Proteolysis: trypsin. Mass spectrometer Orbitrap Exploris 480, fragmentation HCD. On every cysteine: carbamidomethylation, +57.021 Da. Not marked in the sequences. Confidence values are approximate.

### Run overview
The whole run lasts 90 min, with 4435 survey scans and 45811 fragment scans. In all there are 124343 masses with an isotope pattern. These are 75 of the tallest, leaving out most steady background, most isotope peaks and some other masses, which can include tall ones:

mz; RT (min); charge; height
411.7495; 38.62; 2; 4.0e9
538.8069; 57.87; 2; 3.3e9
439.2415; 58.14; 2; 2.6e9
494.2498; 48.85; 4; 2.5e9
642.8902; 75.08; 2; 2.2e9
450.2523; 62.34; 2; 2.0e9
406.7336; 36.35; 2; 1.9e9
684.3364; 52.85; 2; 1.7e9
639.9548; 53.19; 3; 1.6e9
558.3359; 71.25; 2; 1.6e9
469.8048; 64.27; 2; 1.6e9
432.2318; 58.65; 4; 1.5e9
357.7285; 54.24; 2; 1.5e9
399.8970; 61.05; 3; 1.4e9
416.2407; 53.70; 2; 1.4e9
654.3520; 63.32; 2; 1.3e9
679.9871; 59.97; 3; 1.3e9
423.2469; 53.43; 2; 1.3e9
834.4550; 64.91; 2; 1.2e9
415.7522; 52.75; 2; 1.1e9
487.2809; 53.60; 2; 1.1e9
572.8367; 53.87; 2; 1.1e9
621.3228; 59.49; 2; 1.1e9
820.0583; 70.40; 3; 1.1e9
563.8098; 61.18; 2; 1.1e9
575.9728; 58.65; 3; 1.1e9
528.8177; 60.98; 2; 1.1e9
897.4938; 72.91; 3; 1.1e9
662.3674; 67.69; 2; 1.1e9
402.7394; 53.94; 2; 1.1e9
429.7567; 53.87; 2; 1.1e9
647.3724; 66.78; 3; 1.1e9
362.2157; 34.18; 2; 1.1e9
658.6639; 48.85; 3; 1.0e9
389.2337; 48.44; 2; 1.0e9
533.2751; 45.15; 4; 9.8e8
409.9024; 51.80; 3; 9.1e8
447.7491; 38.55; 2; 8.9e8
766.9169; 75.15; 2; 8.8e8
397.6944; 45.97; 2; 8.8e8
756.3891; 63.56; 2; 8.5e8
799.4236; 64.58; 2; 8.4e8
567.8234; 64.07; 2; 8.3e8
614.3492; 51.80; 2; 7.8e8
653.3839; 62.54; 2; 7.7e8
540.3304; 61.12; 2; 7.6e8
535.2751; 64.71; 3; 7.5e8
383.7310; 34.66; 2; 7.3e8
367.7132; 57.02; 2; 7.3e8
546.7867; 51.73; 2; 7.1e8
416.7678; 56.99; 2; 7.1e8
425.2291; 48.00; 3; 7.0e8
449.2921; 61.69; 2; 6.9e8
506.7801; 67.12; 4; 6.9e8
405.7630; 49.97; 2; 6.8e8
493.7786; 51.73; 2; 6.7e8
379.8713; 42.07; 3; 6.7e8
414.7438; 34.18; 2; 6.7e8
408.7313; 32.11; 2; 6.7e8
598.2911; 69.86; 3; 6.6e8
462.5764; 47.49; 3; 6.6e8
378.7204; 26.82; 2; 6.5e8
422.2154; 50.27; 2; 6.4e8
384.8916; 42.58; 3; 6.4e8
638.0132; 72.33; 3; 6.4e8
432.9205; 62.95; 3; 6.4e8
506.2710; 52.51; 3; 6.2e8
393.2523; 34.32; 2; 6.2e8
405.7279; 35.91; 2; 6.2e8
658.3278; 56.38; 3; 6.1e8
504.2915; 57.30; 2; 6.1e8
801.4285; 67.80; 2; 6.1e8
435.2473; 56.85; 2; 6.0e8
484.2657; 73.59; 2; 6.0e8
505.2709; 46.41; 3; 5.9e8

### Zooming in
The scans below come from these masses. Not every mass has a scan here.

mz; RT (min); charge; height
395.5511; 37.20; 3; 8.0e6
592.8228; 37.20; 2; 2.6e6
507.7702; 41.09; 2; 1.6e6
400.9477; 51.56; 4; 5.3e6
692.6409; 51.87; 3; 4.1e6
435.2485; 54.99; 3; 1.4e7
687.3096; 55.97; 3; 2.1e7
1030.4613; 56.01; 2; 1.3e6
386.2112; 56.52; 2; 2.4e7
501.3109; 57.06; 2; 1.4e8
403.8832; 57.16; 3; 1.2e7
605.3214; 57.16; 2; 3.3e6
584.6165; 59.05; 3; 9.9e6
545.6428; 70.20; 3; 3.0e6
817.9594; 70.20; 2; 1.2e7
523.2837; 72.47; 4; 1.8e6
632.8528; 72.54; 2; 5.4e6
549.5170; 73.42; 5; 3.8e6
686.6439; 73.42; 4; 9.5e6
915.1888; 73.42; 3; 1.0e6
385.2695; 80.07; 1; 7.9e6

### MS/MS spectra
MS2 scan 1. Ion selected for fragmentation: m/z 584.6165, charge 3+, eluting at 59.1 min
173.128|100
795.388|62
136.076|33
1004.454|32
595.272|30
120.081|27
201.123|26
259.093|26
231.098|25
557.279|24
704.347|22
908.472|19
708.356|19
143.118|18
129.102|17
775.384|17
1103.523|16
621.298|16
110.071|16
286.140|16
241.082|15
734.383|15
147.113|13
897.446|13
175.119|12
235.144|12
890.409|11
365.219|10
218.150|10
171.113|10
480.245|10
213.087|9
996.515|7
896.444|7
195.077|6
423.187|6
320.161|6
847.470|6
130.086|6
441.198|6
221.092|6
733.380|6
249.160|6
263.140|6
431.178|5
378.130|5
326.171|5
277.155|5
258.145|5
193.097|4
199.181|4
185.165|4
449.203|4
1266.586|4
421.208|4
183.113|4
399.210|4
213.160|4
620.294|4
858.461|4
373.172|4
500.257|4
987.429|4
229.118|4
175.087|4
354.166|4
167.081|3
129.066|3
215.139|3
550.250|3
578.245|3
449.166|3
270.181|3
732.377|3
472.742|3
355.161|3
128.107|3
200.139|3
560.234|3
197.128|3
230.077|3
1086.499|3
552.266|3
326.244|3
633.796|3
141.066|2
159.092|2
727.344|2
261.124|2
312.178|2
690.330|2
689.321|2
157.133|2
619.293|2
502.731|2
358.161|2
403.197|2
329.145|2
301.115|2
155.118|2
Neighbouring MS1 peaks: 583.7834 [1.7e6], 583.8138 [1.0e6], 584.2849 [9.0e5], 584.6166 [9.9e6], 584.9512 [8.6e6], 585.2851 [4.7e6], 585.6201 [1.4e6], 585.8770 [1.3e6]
Leading candidate: unknown

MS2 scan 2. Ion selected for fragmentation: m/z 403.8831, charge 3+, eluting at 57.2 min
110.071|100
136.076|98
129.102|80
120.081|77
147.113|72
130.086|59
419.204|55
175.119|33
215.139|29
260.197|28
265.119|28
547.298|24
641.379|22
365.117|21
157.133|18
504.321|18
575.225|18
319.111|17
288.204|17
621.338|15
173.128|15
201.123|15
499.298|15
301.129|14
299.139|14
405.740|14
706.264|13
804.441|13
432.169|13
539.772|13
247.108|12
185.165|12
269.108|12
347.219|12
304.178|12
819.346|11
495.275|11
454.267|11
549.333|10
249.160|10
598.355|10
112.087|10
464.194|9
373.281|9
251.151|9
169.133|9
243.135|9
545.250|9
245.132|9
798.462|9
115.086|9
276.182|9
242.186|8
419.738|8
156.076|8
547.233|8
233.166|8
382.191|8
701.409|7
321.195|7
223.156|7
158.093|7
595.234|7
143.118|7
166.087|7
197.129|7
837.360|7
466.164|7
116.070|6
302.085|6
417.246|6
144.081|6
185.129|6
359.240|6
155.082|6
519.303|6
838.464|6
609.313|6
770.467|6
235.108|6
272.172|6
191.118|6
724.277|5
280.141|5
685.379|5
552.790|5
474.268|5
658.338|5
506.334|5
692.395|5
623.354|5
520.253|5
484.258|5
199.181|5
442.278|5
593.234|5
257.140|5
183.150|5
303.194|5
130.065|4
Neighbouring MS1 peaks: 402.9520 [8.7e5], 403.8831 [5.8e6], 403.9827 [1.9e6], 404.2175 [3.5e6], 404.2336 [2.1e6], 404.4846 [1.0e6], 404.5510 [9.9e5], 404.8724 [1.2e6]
Leading candidate: LEYYHMLLK
How sure: 99%
Peak annotations: immonium H 110.071 | y1-H2O 129.102 | y1-NH3 130.086 | immonium Y 136.076 | y1 147.113 | a2 215.139 | y2-H2O 242.186 | b2 243.135 | y2 260.197 | y5++ 321.195 | y3 373.281 | int HML 382.191 | int YHM 432.169 | int YYH 464.194 | y7++ 484.258 | int HMLL 495.275 | y4 504.321 | y8-H2O++ 539.772 | int YHML 545.250 | int EYYH 593.234 | int YYHM 595.234 | y5 641.379 | y6 804.441 | b6-H2O 819.346 | b6 837.360

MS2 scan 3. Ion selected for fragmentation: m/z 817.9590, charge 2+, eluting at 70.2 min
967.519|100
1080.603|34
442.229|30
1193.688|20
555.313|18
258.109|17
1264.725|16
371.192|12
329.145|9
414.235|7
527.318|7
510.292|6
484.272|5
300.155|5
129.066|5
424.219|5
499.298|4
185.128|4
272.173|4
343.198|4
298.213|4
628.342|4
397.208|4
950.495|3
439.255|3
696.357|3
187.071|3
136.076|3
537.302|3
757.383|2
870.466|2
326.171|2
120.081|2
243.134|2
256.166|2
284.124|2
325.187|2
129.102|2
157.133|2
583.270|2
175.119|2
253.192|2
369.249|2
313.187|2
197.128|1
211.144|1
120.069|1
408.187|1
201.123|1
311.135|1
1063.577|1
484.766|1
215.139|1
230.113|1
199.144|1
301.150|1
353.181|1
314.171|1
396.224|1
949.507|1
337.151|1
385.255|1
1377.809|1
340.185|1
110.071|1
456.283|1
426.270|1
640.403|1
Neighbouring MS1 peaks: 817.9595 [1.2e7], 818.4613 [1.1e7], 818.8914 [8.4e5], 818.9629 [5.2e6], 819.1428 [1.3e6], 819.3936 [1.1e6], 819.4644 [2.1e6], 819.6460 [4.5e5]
Leading candidate: AGEIAIIPLEENLPR
How sure: 99%
Peak annotations: b2 129.066 | int IA-CO 157.133 | y1 175.119 | int IA 185.128 | int GE 187.071 | int IP 211.144 | int EI-CO 215.139 | a3 230.113 | int EI 243.134 | b3 258.109 | y2 272.173 | int IAI 298.213 | int GEI 300.155 | int EIA 314.171 | int NLP 325.187 | int PLE 340.185 | a4 343.198 | b4-H2O 353.181 | b4 371.192 | y3 385.255 | a5 414.235 | b5-H2O 424.219 | b5 442.229 | y4 499.298 | a6 527.318 | b6-H2O 537.302 | b6 555.313 | int PLEEN 583.270 | y5 628.342 | int PLEENL 696.357 | y6 757.383 | y7 870.466 | y8-H2O 949.507 | y8-NH3 950.495 | y8 967.519 | y9-NH3 1063.577 | y9 1080.603 | y10 1193.688 | y11 1264.725 | y12 1377.809

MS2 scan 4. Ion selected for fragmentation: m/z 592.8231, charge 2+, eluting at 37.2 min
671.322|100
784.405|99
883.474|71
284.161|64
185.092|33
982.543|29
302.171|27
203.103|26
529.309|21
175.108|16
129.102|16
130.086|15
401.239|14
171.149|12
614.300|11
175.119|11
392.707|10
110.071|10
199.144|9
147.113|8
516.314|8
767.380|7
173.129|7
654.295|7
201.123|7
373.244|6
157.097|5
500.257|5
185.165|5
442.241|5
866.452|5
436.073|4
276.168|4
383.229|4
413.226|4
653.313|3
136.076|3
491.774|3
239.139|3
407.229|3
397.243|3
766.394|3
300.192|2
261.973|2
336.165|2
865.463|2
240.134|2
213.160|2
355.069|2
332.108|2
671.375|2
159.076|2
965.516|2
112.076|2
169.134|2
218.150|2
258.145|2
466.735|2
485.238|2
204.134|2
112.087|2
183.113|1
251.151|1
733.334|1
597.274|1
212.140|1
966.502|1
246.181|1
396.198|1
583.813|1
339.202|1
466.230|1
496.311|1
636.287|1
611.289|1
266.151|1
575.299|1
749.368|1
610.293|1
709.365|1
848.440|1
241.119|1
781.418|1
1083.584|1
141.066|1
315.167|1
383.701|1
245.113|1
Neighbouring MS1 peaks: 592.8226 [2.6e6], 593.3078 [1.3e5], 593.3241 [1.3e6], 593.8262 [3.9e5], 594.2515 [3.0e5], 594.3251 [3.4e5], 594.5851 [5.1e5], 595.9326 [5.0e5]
Leading candidate: TTVVIGNSHTR
How sure: 99%
Peak annotations: immonium H 110.071 | immonium R-NH3 112.087 | int VV-CO 171.149 | int TV-CO 173.129 | a2 175.108 | y1 175.119 | int TV-H2O 183.113 | b2-H2O 185.092 | int VI-CO 185.165 | int VV 199.144 | int TV 201.123 | b2 203.103 | int VI 213.160 | y2 276.168 | b3-H2O 284.161 | int TVV 300.192 | b3 302.171 | y6++ 336.165 | a4 373.244 | b4-H2O 383.229 | y7-H2O++ 383.701 | y7++ 392.707 | y3-NH3 396.198 | b4 401.239 | y3 413.226 | y8++ 442.241 | y9++ 491.774 | b5-H2O 496.311 | y4 500.257 | parent-H2O++ 583.813 | y5-NH3 597.274 | y5 614.300 | y6-H2O 653.313 | y6-NH3 654.295 | y6 671.322 | y7-H2O 766.394 | y7-NH3 767.380 | y7 784.405 | y8-H2O 865.463 | y8-NH3 866.452 | y8 883.474 | y9-NH3 965.516 | y9 982.543 | y10 1083.584

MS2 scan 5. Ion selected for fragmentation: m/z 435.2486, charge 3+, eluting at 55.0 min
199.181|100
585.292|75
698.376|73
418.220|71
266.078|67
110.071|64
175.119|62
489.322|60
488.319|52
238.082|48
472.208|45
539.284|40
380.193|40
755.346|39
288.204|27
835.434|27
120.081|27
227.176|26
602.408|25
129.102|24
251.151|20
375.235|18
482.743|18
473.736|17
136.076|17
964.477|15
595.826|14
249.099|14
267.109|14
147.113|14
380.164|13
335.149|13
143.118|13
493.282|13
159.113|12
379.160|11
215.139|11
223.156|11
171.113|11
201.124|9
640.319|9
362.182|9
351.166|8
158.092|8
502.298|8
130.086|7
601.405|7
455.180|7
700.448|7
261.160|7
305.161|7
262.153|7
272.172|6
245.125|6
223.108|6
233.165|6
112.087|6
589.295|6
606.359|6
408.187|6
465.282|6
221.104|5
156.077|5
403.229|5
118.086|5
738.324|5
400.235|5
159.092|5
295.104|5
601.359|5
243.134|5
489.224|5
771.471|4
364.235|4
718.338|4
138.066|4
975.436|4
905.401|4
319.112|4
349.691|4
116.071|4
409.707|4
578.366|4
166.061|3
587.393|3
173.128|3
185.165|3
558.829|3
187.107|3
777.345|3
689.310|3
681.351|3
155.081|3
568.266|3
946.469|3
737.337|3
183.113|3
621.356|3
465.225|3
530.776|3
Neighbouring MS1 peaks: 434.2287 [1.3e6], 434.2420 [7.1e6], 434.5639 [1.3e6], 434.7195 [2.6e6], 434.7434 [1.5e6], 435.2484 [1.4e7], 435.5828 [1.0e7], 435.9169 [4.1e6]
Leading candidate: LIIEHLIHCR
How sure: 99%
Peak annotations: immonium H 110.071 | immonium R-NH3 112.087 | y1-NH3 158.092 | y1 175.119 | a2 199.181 | int IE-CO 215.139 | int HL-CO 223.156 | b2 227.176 | int IE 243.134 | int EH-H2O 249.099 | int HL 251.151 | int EH 267.109 | y2 335.149 | y5++ 349.691 | int IEH-H2O 362.182 | int HLI 364.235 | int IEH 380.193 | y6-NH3++ 409.707 | y6++ 418.220 | y3-NH3 455.180 | y3 472.208 | y7-H2O++ 473.736 | y7++ 482.743 | y8-NH3++ 530.776 | y8++ 539.284 | y4-NH3 568.266 | a5 578.366 | y4 585.292 | y9++ 595.826 | b5 606.359 | y5-NH3 681.351 | y5 698.376 | y6 835.434 | y7-H2O 946.469 | y7 964.477

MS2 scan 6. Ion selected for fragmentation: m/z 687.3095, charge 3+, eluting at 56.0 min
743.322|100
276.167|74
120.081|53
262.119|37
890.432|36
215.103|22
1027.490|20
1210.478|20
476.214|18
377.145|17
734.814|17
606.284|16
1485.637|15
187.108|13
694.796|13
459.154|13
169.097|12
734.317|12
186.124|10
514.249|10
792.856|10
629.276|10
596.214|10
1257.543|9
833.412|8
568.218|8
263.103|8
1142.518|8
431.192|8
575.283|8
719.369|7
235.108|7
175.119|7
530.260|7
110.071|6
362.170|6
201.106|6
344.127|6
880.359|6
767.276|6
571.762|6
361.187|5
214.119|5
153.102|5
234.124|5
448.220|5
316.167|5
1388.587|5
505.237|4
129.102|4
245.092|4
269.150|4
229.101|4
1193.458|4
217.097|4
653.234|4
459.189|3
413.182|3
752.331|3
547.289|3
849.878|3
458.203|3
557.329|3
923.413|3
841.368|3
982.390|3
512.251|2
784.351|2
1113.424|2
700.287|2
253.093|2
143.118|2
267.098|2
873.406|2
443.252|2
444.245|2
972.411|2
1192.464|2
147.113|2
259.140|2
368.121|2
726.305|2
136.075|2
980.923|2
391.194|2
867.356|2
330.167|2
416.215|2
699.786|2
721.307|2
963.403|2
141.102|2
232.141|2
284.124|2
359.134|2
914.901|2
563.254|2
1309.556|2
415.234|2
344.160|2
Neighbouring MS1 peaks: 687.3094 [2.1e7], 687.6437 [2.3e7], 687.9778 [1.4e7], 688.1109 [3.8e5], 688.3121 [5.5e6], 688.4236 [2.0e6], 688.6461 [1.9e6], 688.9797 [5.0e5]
Leading candidate: VDFNVPMDDHGNITNDTR
How sure: 99%
Peak annotations: immonium H 110.071 | immonium F 120.081 | y1 175.119 | int NV-CO 186.124 | a2 187.108 | int PM-CO 201.106 | int NV 214.119 | b2 215.103 | int PM 229.101 | int FN-CO 234.124 | int DF-CO 235.108 | int DH 253.093 | y2-NH3 259.140 | int FN 262.119 | int DF 263.103 | y2 276.167 | int PMD 344.127 | b3-H2O 344.160 | int FNV 361.187 | b3 362.170 | int DDH 368.121 | int DFN 377.145 | y3 391.194 | a4 448.220 | b4-H2O 458.203 | int PMDD 459.154 | b4-NH3 459.189 | b4 476.214 | y4 505.237 | y9++ 514.249 | a5 547.289 | y10-NH3++ 563.254 | y10++ 571.762 | b5 575.283 | int PMDDH 596.214 | y5 606.284 | y11++ 629.276 | int PMDDHG 653.234 | y12++ 694.796 | y6 719.369 | y13-H2O++ 734.317 | y13-NH3++ 734.814 | y13++ 743.322 | y14-NH3++ 784.351 | y14++ 792.856 | y7 833.412 | y15-NH3++ 841.368 | y15++ 849.878 | y8-NH3 873.406 | y8 890.432 | y16-NH3++ 914.901 | y16++ 923.413 | y17-NH3++ 972.411 | y17++ 980.923 | y9 1027.490 | y10 1142.518 | b11-NH3 1210.478 | y11 1257.543 | y12 1388.587 | y13 1485.637

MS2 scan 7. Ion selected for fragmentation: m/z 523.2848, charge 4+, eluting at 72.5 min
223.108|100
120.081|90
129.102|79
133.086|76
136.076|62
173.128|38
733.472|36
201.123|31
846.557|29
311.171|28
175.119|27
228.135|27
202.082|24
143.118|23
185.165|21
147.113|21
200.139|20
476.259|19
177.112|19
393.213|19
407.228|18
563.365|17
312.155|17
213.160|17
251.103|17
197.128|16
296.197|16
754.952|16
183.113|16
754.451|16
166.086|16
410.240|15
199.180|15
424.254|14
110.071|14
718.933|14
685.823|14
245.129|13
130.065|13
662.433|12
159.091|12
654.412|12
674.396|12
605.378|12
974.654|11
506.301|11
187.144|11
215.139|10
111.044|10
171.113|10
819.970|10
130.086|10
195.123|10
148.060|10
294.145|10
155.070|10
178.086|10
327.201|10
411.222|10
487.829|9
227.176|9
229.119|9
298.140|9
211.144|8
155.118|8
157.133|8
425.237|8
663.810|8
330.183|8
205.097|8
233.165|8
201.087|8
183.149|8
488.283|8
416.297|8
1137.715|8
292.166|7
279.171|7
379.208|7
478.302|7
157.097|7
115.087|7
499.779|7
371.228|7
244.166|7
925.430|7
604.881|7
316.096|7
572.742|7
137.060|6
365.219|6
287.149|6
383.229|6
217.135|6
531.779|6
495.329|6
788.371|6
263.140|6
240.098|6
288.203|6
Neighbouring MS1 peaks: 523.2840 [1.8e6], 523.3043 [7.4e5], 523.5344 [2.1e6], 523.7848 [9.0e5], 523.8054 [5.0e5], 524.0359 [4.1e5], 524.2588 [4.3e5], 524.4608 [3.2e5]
Leading candidate: SYSNMAEVAYKIAVFLRK
How sure: 99%
Peak annotations: immonium F 120.081 | y1-H2O 129.102 | y1-NH3 130.086 | immonium Y 136.076 | y1 147.113 | y3-NH3++ 200.139 | a2 223.108 | b2 251.103 | y3 416.297 | y8++ 487.829 | y4 563.365 | y10++ 604.881 | y11++ 654.412 | y5 662.433 | y12++ 718.933 | y6 733.472 | y13++ 754.451 | y13++ iso1 754.952 | y14++ 819.970 | y7 846.557 | y8 974.654 | y9 1137.715

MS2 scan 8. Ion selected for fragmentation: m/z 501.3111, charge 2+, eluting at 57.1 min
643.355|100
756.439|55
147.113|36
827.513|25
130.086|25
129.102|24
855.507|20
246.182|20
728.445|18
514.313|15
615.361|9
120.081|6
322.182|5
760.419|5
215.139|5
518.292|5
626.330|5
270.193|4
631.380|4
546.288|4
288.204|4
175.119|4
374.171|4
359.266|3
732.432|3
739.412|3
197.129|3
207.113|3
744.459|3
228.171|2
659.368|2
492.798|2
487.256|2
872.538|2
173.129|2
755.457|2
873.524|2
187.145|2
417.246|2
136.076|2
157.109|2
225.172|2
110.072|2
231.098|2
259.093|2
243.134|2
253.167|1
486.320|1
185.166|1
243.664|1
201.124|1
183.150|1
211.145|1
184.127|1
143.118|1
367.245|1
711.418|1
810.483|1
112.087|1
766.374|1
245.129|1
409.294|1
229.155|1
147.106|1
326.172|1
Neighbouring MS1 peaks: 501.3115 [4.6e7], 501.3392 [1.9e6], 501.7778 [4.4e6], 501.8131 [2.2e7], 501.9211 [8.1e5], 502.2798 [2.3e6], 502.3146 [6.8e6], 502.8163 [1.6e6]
Leading candidate: RLPFEIVK
How sure: 99%
Peak annotations: immonium R-NH3 112.087 | immonium F 120.081 | y1-H2O 129.102 | y1-NH3 130.086 | y1 147.113 | int LP-CO 183.150 | int LP 211.145 | int EI-CO 215.139 | y2-H2O 228.171 | y2-NH3 229.155 | int EI 243.134 | int PF 245.129 | y2 246.182 | b2-NH3 253.167 | b2 270.193 | b5++ 322.182 | y3 359.266 | b3 367.245 | int PFE 374.171 | a4 486.320 | int LPFE 487.256 | parent-NH3++ 492.798 | b4 514.313 | a5 615.361 | b5-NH3 626.330 | b5 643.355 | a6 728.445 | y6 732.432 | b6-NH3 739.412 | b6 756.439 | a7 827.513 | b7 855.507

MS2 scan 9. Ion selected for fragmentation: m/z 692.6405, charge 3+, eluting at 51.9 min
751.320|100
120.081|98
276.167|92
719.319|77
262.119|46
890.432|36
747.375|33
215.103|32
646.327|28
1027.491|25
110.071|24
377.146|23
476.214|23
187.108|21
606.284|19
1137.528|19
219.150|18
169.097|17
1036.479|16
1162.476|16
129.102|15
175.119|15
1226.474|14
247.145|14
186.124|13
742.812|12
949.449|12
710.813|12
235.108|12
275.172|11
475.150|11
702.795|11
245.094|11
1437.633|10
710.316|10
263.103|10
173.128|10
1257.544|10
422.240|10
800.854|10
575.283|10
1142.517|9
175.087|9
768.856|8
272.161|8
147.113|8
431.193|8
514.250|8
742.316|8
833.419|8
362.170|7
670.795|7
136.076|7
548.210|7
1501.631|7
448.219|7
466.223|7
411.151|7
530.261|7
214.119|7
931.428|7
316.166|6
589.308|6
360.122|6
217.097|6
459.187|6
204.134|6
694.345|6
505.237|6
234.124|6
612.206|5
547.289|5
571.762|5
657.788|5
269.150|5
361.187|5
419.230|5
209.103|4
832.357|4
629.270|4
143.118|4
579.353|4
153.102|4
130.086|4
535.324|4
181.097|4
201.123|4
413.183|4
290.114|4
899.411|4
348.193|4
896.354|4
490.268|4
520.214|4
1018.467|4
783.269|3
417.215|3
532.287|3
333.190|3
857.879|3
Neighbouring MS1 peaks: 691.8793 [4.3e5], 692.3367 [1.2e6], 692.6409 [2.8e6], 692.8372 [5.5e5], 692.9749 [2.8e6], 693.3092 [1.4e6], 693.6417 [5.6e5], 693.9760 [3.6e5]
Against scan 6, this peptide measures about 15.99 Da heavier. Shared peaks include that scan's y7, y8, y9, y9++, y10, y10++, y11 and y11++. Moved by the same mass, divided by the ion's charge: scan 6's y12++ to 702.795, y13 to 1501.631, y13++ to 751.320, y14++ to 800.854, y15++ to 857.879.
Leading candidate: VDFNVPM(ox)DDHGNITNDTR
How sure: 99%
Peak annotations: immonium H 110.071 | immonium F 120.081 | y1 175.119 | int NV-CO 186.124 | a2 187.108 | int NV 214.119 | b2 215.103 | int FN-CO 234.124 | int DF-CO 235.108 | int PM(ox) 245.094 | int FN 262.119 | int DF 263.103 | y2 276.167 | int PM(ox)D 360.122 | int FNV 361.187 | b3 362.170 | int DFN 377.146 | a4 448.219 | b4-NH3 459.187 | int PM(ox)DD 475.150 | b4 476.214 | y4 505.237 | y9++ 514.250 | a5 547.289 | y10++ 571.762 | b5 575.283 | y5 606.284 | int PM(ox)DDH 612.206 | y11++ 629.270 | y12-CH4SO++ 670.795 | y12++ 702.795 | y13-CH4SO++ 719.319 | y13-H2O++ 742.316 | y13-NH3++ 742.812 | y13++ 751.320 | y14-CH4SO++ 768.856 | y14++ 800.854 | y7 833.419 | y15++ 857.879 | y8 890.432 | y9 1027.491 | y10 1142.517 | b11-NH3 1226.474 | y11 1257.544 | y13-CH4SO 1437.633 | y13 1501.631

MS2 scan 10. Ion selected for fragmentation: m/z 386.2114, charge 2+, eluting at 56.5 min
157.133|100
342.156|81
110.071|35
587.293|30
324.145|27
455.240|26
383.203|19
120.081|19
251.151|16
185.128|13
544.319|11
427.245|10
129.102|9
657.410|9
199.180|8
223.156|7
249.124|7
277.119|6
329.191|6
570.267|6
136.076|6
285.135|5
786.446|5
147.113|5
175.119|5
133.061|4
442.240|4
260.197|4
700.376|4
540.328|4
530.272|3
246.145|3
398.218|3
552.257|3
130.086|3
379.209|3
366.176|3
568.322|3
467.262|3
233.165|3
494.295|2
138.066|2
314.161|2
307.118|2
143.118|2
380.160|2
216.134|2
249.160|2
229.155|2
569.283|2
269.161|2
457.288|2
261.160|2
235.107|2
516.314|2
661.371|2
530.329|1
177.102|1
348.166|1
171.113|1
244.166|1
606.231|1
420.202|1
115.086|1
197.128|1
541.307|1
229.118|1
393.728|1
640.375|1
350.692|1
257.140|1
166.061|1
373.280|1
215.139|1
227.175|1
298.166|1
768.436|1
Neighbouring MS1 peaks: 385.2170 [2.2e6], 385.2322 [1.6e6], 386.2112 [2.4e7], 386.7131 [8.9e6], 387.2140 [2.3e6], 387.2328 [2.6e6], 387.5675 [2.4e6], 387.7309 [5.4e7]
Leading candidate: ALGFHLN
How sure: 99%
Peak annotations: immonium H 110.071 | immonium F 120.081 | y1 133.061 | int LG-CO 143.118 | a2 157.133 | int LG 171.113 | b2 185.128 | int HL-CO 223.156 | y2-NH3 229.118 | y2 246.145 | int HL 251.151 | int FH-CO 257.140 | int FH 285.135 | int GFH 342.156 | y6++ 350.692 | y3-NH3 366.176 | y3 383.203 | int FHL 398.218 | int LGFH 455.240 | y4 530.272 | y5-NH3 570.267 | y5 587.293 | y6 700.376

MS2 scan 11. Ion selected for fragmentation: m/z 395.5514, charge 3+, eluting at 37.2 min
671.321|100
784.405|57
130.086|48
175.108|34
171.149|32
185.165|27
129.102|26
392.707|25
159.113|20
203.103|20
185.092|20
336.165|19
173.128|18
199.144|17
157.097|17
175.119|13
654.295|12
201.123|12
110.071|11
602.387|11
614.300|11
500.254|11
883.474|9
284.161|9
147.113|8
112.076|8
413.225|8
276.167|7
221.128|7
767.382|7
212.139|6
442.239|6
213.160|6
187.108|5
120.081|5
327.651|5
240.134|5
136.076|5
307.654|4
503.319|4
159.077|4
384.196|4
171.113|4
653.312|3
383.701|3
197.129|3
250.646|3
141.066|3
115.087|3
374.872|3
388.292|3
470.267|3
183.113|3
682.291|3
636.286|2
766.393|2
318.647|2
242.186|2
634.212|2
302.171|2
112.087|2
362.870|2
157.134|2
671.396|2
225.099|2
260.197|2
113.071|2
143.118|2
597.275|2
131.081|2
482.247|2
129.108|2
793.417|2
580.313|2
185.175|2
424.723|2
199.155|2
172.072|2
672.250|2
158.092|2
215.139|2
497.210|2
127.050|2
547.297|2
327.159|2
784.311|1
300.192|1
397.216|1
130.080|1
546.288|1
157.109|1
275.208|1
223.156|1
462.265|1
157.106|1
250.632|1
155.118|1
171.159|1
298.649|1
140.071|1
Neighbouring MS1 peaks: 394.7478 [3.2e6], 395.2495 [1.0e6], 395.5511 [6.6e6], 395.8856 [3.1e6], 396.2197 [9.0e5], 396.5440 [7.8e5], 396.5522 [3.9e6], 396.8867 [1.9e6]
The same neutral mass as scan 4, in a different charge state and at about the same time. The peaks in common include that scan's y4, y5, y6, y6++, y7, y7++, y8 and y8++.
Leading candidate: TTVVIGNSHTR
How sure: 99%
Peak annotations: immonium H 110.071 | immonium R-NH3 112.087 | int IG-CO 143.118 | y1-H2O 157.109 | y1-NH3 158.092 | int IG 171.113 | int VV-CO 171.149 | int GN 172.072 | int TV-CO 173.128 | a2 175.108 | y1 175.119 | int TV-H2O 183.113 | b2-H2O 185.092 | int VI-CO 185.165 | int VV 199.144 | int TV 201.123 | b2 203.103 | int VI 213.160 | int SH 225.099 | y4++ 250.632 | y2 276.167 | b3-H2O 284.161 | y5-H2O++ 298.649 | int TVV 300.192 | b3 302.171 | y5++ 307.654 | y6-H2O++ 327.159 | y6-NH3++ 327.651 | y6++ 336.165 | y7-H2O++ 383.701 | y7-NH3++ 384.196 | y7++ 392.707 | y3 413.225 | y8++ 442.239 | y4-H2O 482.247 | y4 500.254 | y5-NH3 597.275 | y5 614.300 | y6-H2O 653.312 | y6-NH3 654.295 | y6 671.321 | y7-H2O 766.393 | y7-NH3 767.382 | y7 784.405 | y8 883.474

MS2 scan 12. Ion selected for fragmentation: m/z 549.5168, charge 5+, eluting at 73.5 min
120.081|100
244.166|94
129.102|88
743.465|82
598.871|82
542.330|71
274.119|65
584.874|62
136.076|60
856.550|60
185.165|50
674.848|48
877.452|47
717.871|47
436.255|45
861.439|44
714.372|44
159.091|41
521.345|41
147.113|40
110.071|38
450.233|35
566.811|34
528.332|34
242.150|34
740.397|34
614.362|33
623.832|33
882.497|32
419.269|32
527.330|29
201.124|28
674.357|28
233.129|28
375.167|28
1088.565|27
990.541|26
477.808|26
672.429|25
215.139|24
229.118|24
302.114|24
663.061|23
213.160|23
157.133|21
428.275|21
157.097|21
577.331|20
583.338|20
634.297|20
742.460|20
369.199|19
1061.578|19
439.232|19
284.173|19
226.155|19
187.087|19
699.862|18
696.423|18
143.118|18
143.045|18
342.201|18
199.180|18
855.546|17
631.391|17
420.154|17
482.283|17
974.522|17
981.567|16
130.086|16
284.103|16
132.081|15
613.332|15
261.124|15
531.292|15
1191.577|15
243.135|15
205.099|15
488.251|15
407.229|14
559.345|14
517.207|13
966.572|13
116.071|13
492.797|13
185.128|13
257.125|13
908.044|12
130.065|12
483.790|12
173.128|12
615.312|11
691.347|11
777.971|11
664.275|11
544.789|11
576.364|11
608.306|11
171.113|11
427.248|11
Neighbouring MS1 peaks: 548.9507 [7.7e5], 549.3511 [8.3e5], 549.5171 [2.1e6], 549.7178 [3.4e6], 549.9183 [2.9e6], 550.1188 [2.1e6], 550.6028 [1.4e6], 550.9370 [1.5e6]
Leading candidate: GRISLSKLVEILSTNAAIHYGLYPK
How sure: 99%
Peak annotations: immonium H 110.071 | y1-H2O 129.102 | y1-NH3 130.086 | immonium Y 136.076 | y1 147.113 | y2-H2O 226.155 | y2 244.166 | int NAA 257.125 | int LVE 342.201 | y3 407.229 | b8-H2O++ 419.269 | b8++ 428.275 | y7++ 439.232 | b9++ 477.808 | b5 527.330 | y9++ 531.292 | b10++ 542.330 | y10++ 566.811 | y5 577.331 | b11++ 598.871 | b6 614.362 | y11++ 623.832 | y12++ 674.357 | y13++ 717.871 | y6 740.397 | b7 742.460 | b8 855.546 | y7 877.452 | y8 990.541 | y9 1061.578
Probable second peptide in the scan: AGIIAILEGIK [z=2] - b3 242.150 | y5 559.345 | y6 672.429 | y7 743.465 | y8 856.550

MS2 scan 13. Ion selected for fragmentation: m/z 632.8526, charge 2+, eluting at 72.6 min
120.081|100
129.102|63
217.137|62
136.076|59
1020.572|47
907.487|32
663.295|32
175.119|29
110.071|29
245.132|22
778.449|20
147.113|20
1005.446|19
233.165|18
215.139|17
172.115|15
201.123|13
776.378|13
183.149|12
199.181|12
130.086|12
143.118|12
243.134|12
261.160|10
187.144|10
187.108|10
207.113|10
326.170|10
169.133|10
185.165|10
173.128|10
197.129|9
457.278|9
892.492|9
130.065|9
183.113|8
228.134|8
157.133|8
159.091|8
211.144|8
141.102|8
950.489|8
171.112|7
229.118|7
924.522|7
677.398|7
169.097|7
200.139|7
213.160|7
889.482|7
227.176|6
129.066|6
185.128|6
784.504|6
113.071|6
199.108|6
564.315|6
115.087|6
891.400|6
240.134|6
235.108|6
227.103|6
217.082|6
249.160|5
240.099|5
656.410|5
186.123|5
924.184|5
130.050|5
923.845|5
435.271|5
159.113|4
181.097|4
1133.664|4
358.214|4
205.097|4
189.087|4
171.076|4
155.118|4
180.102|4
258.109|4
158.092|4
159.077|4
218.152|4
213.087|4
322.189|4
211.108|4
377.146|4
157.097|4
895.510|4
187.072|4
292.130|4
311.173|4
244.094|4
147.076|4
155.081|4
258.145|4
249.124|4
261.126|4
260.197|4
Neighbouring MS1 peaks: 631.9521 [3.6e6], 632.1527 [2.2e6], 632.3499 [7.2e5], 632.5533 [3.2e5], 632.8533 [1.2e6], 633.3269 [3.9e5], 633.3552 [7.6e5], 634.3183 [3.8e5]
Leading candidate: MIIETLEIFR
How sure: 99%
Peak annotations: immonium F 120.081 | y1-NH3 158.092 | y1 175.119 | a2 217.137 | b2 245.132 | y2 322.189 | b3 358.214 | y3 435.271 | y4 564.315 | y5 677.398 | y6 778.449 | y7-H2O 889.482 | y7 907.487 | y8 1020.572 | y9 1133.664

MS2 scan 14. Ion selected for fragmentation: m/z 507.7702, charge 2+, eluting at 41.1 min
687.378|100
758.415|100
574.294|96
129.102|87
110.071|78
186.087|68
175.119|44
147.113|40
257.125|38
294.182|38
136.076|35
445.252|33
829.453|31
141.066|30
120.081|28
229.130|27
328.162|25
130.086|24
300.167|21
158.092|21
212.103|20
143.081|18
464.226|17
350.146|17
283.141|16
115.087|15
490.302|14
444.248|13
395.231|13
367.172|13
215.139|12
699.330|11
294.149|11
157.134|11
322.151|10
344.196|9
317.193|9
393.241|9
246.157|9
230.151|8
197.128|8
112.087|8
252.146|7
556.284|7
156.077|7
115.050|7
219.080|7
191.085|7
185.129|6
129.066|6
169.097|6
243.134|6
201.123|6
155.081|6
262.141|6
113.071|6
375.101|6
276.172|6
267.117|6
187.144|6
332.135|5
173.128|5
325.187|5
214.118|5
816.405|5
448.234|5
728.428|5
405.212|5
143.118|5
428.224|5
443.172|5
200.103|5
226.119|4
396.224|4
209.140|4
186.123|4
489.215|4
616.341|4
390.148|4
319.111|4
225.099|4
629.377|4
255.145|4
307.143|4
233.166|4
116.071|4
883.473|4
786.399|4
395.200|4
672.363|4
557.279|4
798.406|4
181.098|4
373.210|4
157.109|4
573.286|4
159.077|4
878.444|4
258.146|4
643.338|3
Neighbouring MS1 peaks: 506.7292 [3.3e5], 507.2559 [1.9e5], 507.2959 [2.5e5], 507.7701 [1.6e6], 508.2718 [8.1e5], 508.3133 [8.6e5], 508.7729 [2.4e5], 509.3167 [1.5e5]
Leading candidate: GGAAAIEQAAR
How sure: 99%
Peak annotations: immonium R-NH3 112.087 | b2 115.050 | int AA-CO 115.087 | int GA 129.066 | int AA 143.081 | y1-H2O 157.109 | int AI-CO 157.134 | a3 158.092 | y1 175.119 | int AI 185.129 | b3 186.087 | int QA 200.103 | int AAA 214.118 | int IE-CO 215.139 | y2-NH3 229.130 | int IE 243.134 | y2 246.157 | b4 257.125 | y3-NH3 300.167 | y3 317.193 | b5 328.162 | y6++ 344.196 | y4-NH3 428.224 | y4 445.252 | y5-H2O 556.284 | y5 574.294 | y6 687.378 | y7 758.415 | y8 829.453

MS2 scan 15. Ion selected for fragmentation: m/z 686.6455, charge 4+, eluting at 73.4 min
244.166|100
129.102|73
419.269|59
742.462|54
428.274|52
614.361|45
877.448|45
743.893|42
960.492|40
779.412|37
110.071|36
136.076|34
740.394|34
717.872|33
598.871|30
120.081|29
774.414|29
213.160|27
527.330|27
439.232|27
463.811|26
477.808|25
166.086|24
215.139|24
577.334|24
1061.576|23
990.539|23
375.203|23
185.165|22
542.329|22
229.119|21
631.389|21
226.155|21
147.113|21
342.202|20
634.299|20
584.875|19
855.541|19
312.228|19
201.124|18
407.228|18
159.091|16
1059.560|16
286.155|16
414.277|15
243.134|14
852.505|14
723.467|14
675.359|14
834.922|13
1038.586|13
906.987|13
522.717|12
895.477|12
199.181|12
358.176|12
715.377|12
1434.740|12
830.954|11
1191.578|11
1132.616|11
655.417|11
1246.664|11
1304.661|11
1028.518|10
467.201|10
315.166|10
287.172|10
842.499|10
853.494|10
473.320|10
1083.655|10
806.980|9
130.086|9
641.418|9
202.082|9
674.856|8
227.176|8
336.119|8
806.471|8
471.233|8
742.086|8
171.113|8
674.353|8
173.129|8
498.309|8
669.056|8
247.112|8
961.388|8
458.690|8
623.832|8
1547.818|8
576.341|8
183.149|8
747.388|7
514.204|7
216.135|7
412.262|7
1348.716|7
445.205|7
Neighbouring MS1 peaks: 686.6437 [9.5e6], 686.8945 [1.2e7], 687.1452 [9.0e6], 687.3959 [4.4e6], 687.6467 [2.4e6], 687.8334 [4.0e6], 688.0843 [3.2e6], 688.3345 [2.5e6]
Same neutral mass as scan 12, at another charge and at about the same time. The peaks in common include scan 12's y6, y7, y7++, y8, y9, y11++, y12++ and y13++.
Leading candidate: GRISLSKLVEILSTNAAIHYGLYPK
How sure: 99%
Peak annotations: immonium H 110.071 | y1-H2O 129.102 | y1-NH3 130.086 | immonium Y 136.076 | y1 147.113 | int GL 171.113 | int IS-CO 173.129 | int LV-CO 185.165 | int IL-CO 199.181 | int IS 201.124 | int LV 213.160 | int EI-CO 215.139 | int SK 216.135 | y2-H2O 226.155 | int IL 227.176 | int VE 229.119 | int EI 243.134 | y2 244.166 | int LVE 342.202 | y3 407.228 | b8-H2O++ 419.269 | b8++ 428.274 | y7++ 439.232 | int IHYG 471.233 | b9++ 477.808 | b5 527.330 | b10++ 542.329 | y5 577.334 | b11++ 598.871 | b6 614.361 | y11++ 623.832 | b12++ 655.417 | y12++ 674.353 | y12++ iso1 674.856 | y12++ iso2 675.359 | y13++ 717.872 | y6 740.394 | b21+++ 742.086 | b7 742.462 | y14++ 774.414 | b15++ 806.471 | b15++ iso1 806.980 | y15++ 830.954 | b8 855.541 | y7 877.448 | y16++ 895.477 | y8 990.539 | y9 1061.576 | b10 1083.655 | y10 1132.616 | y11 1246.664 | y13 1434.740 | y14 1547.818

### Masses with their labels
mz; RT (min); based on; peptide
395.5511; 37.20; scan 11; TTVVIGNSHTR
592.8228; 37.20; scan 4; TTVVIGNSHTR
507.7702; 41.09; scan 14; GGAAAIEQAAR
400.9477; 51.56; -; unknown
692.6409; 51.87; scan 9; VDFNVPM(ox)DDHGNITNDTR
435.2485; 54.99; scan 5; LIIEHLIHCR
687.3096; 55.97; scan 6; VDFNVPMDDHGNITNDTR
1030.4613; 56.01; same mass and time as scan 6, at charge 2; VDFNVPMDDHGNITNDTR
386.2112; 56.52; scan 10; ALGFHLN
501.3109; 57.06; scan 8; RLPFEIVK
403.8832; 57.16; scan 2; LEYYHMLLK
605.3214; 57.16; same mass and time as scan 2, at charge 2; LEYYHMLLK
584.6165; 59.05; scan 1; unknown
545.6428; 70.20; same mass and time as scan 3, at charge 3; AGEIAIIPLEENLPR
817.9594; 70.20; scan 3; AGEIAIIPLEENLPR
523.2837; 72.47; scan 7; SYSNMAEVAYKIAVFLRK
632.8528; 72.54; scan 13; MIIETLEIFR
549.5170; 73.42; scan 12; GRISLSKLVEILSTNAAIHYGLYPK
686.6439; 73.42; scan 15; GRISLSKLVEILSTNAAIHYGLYPK
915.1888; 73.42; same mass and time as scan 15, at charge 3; GRISLSKLVEILSTNAAIHYGLYPK
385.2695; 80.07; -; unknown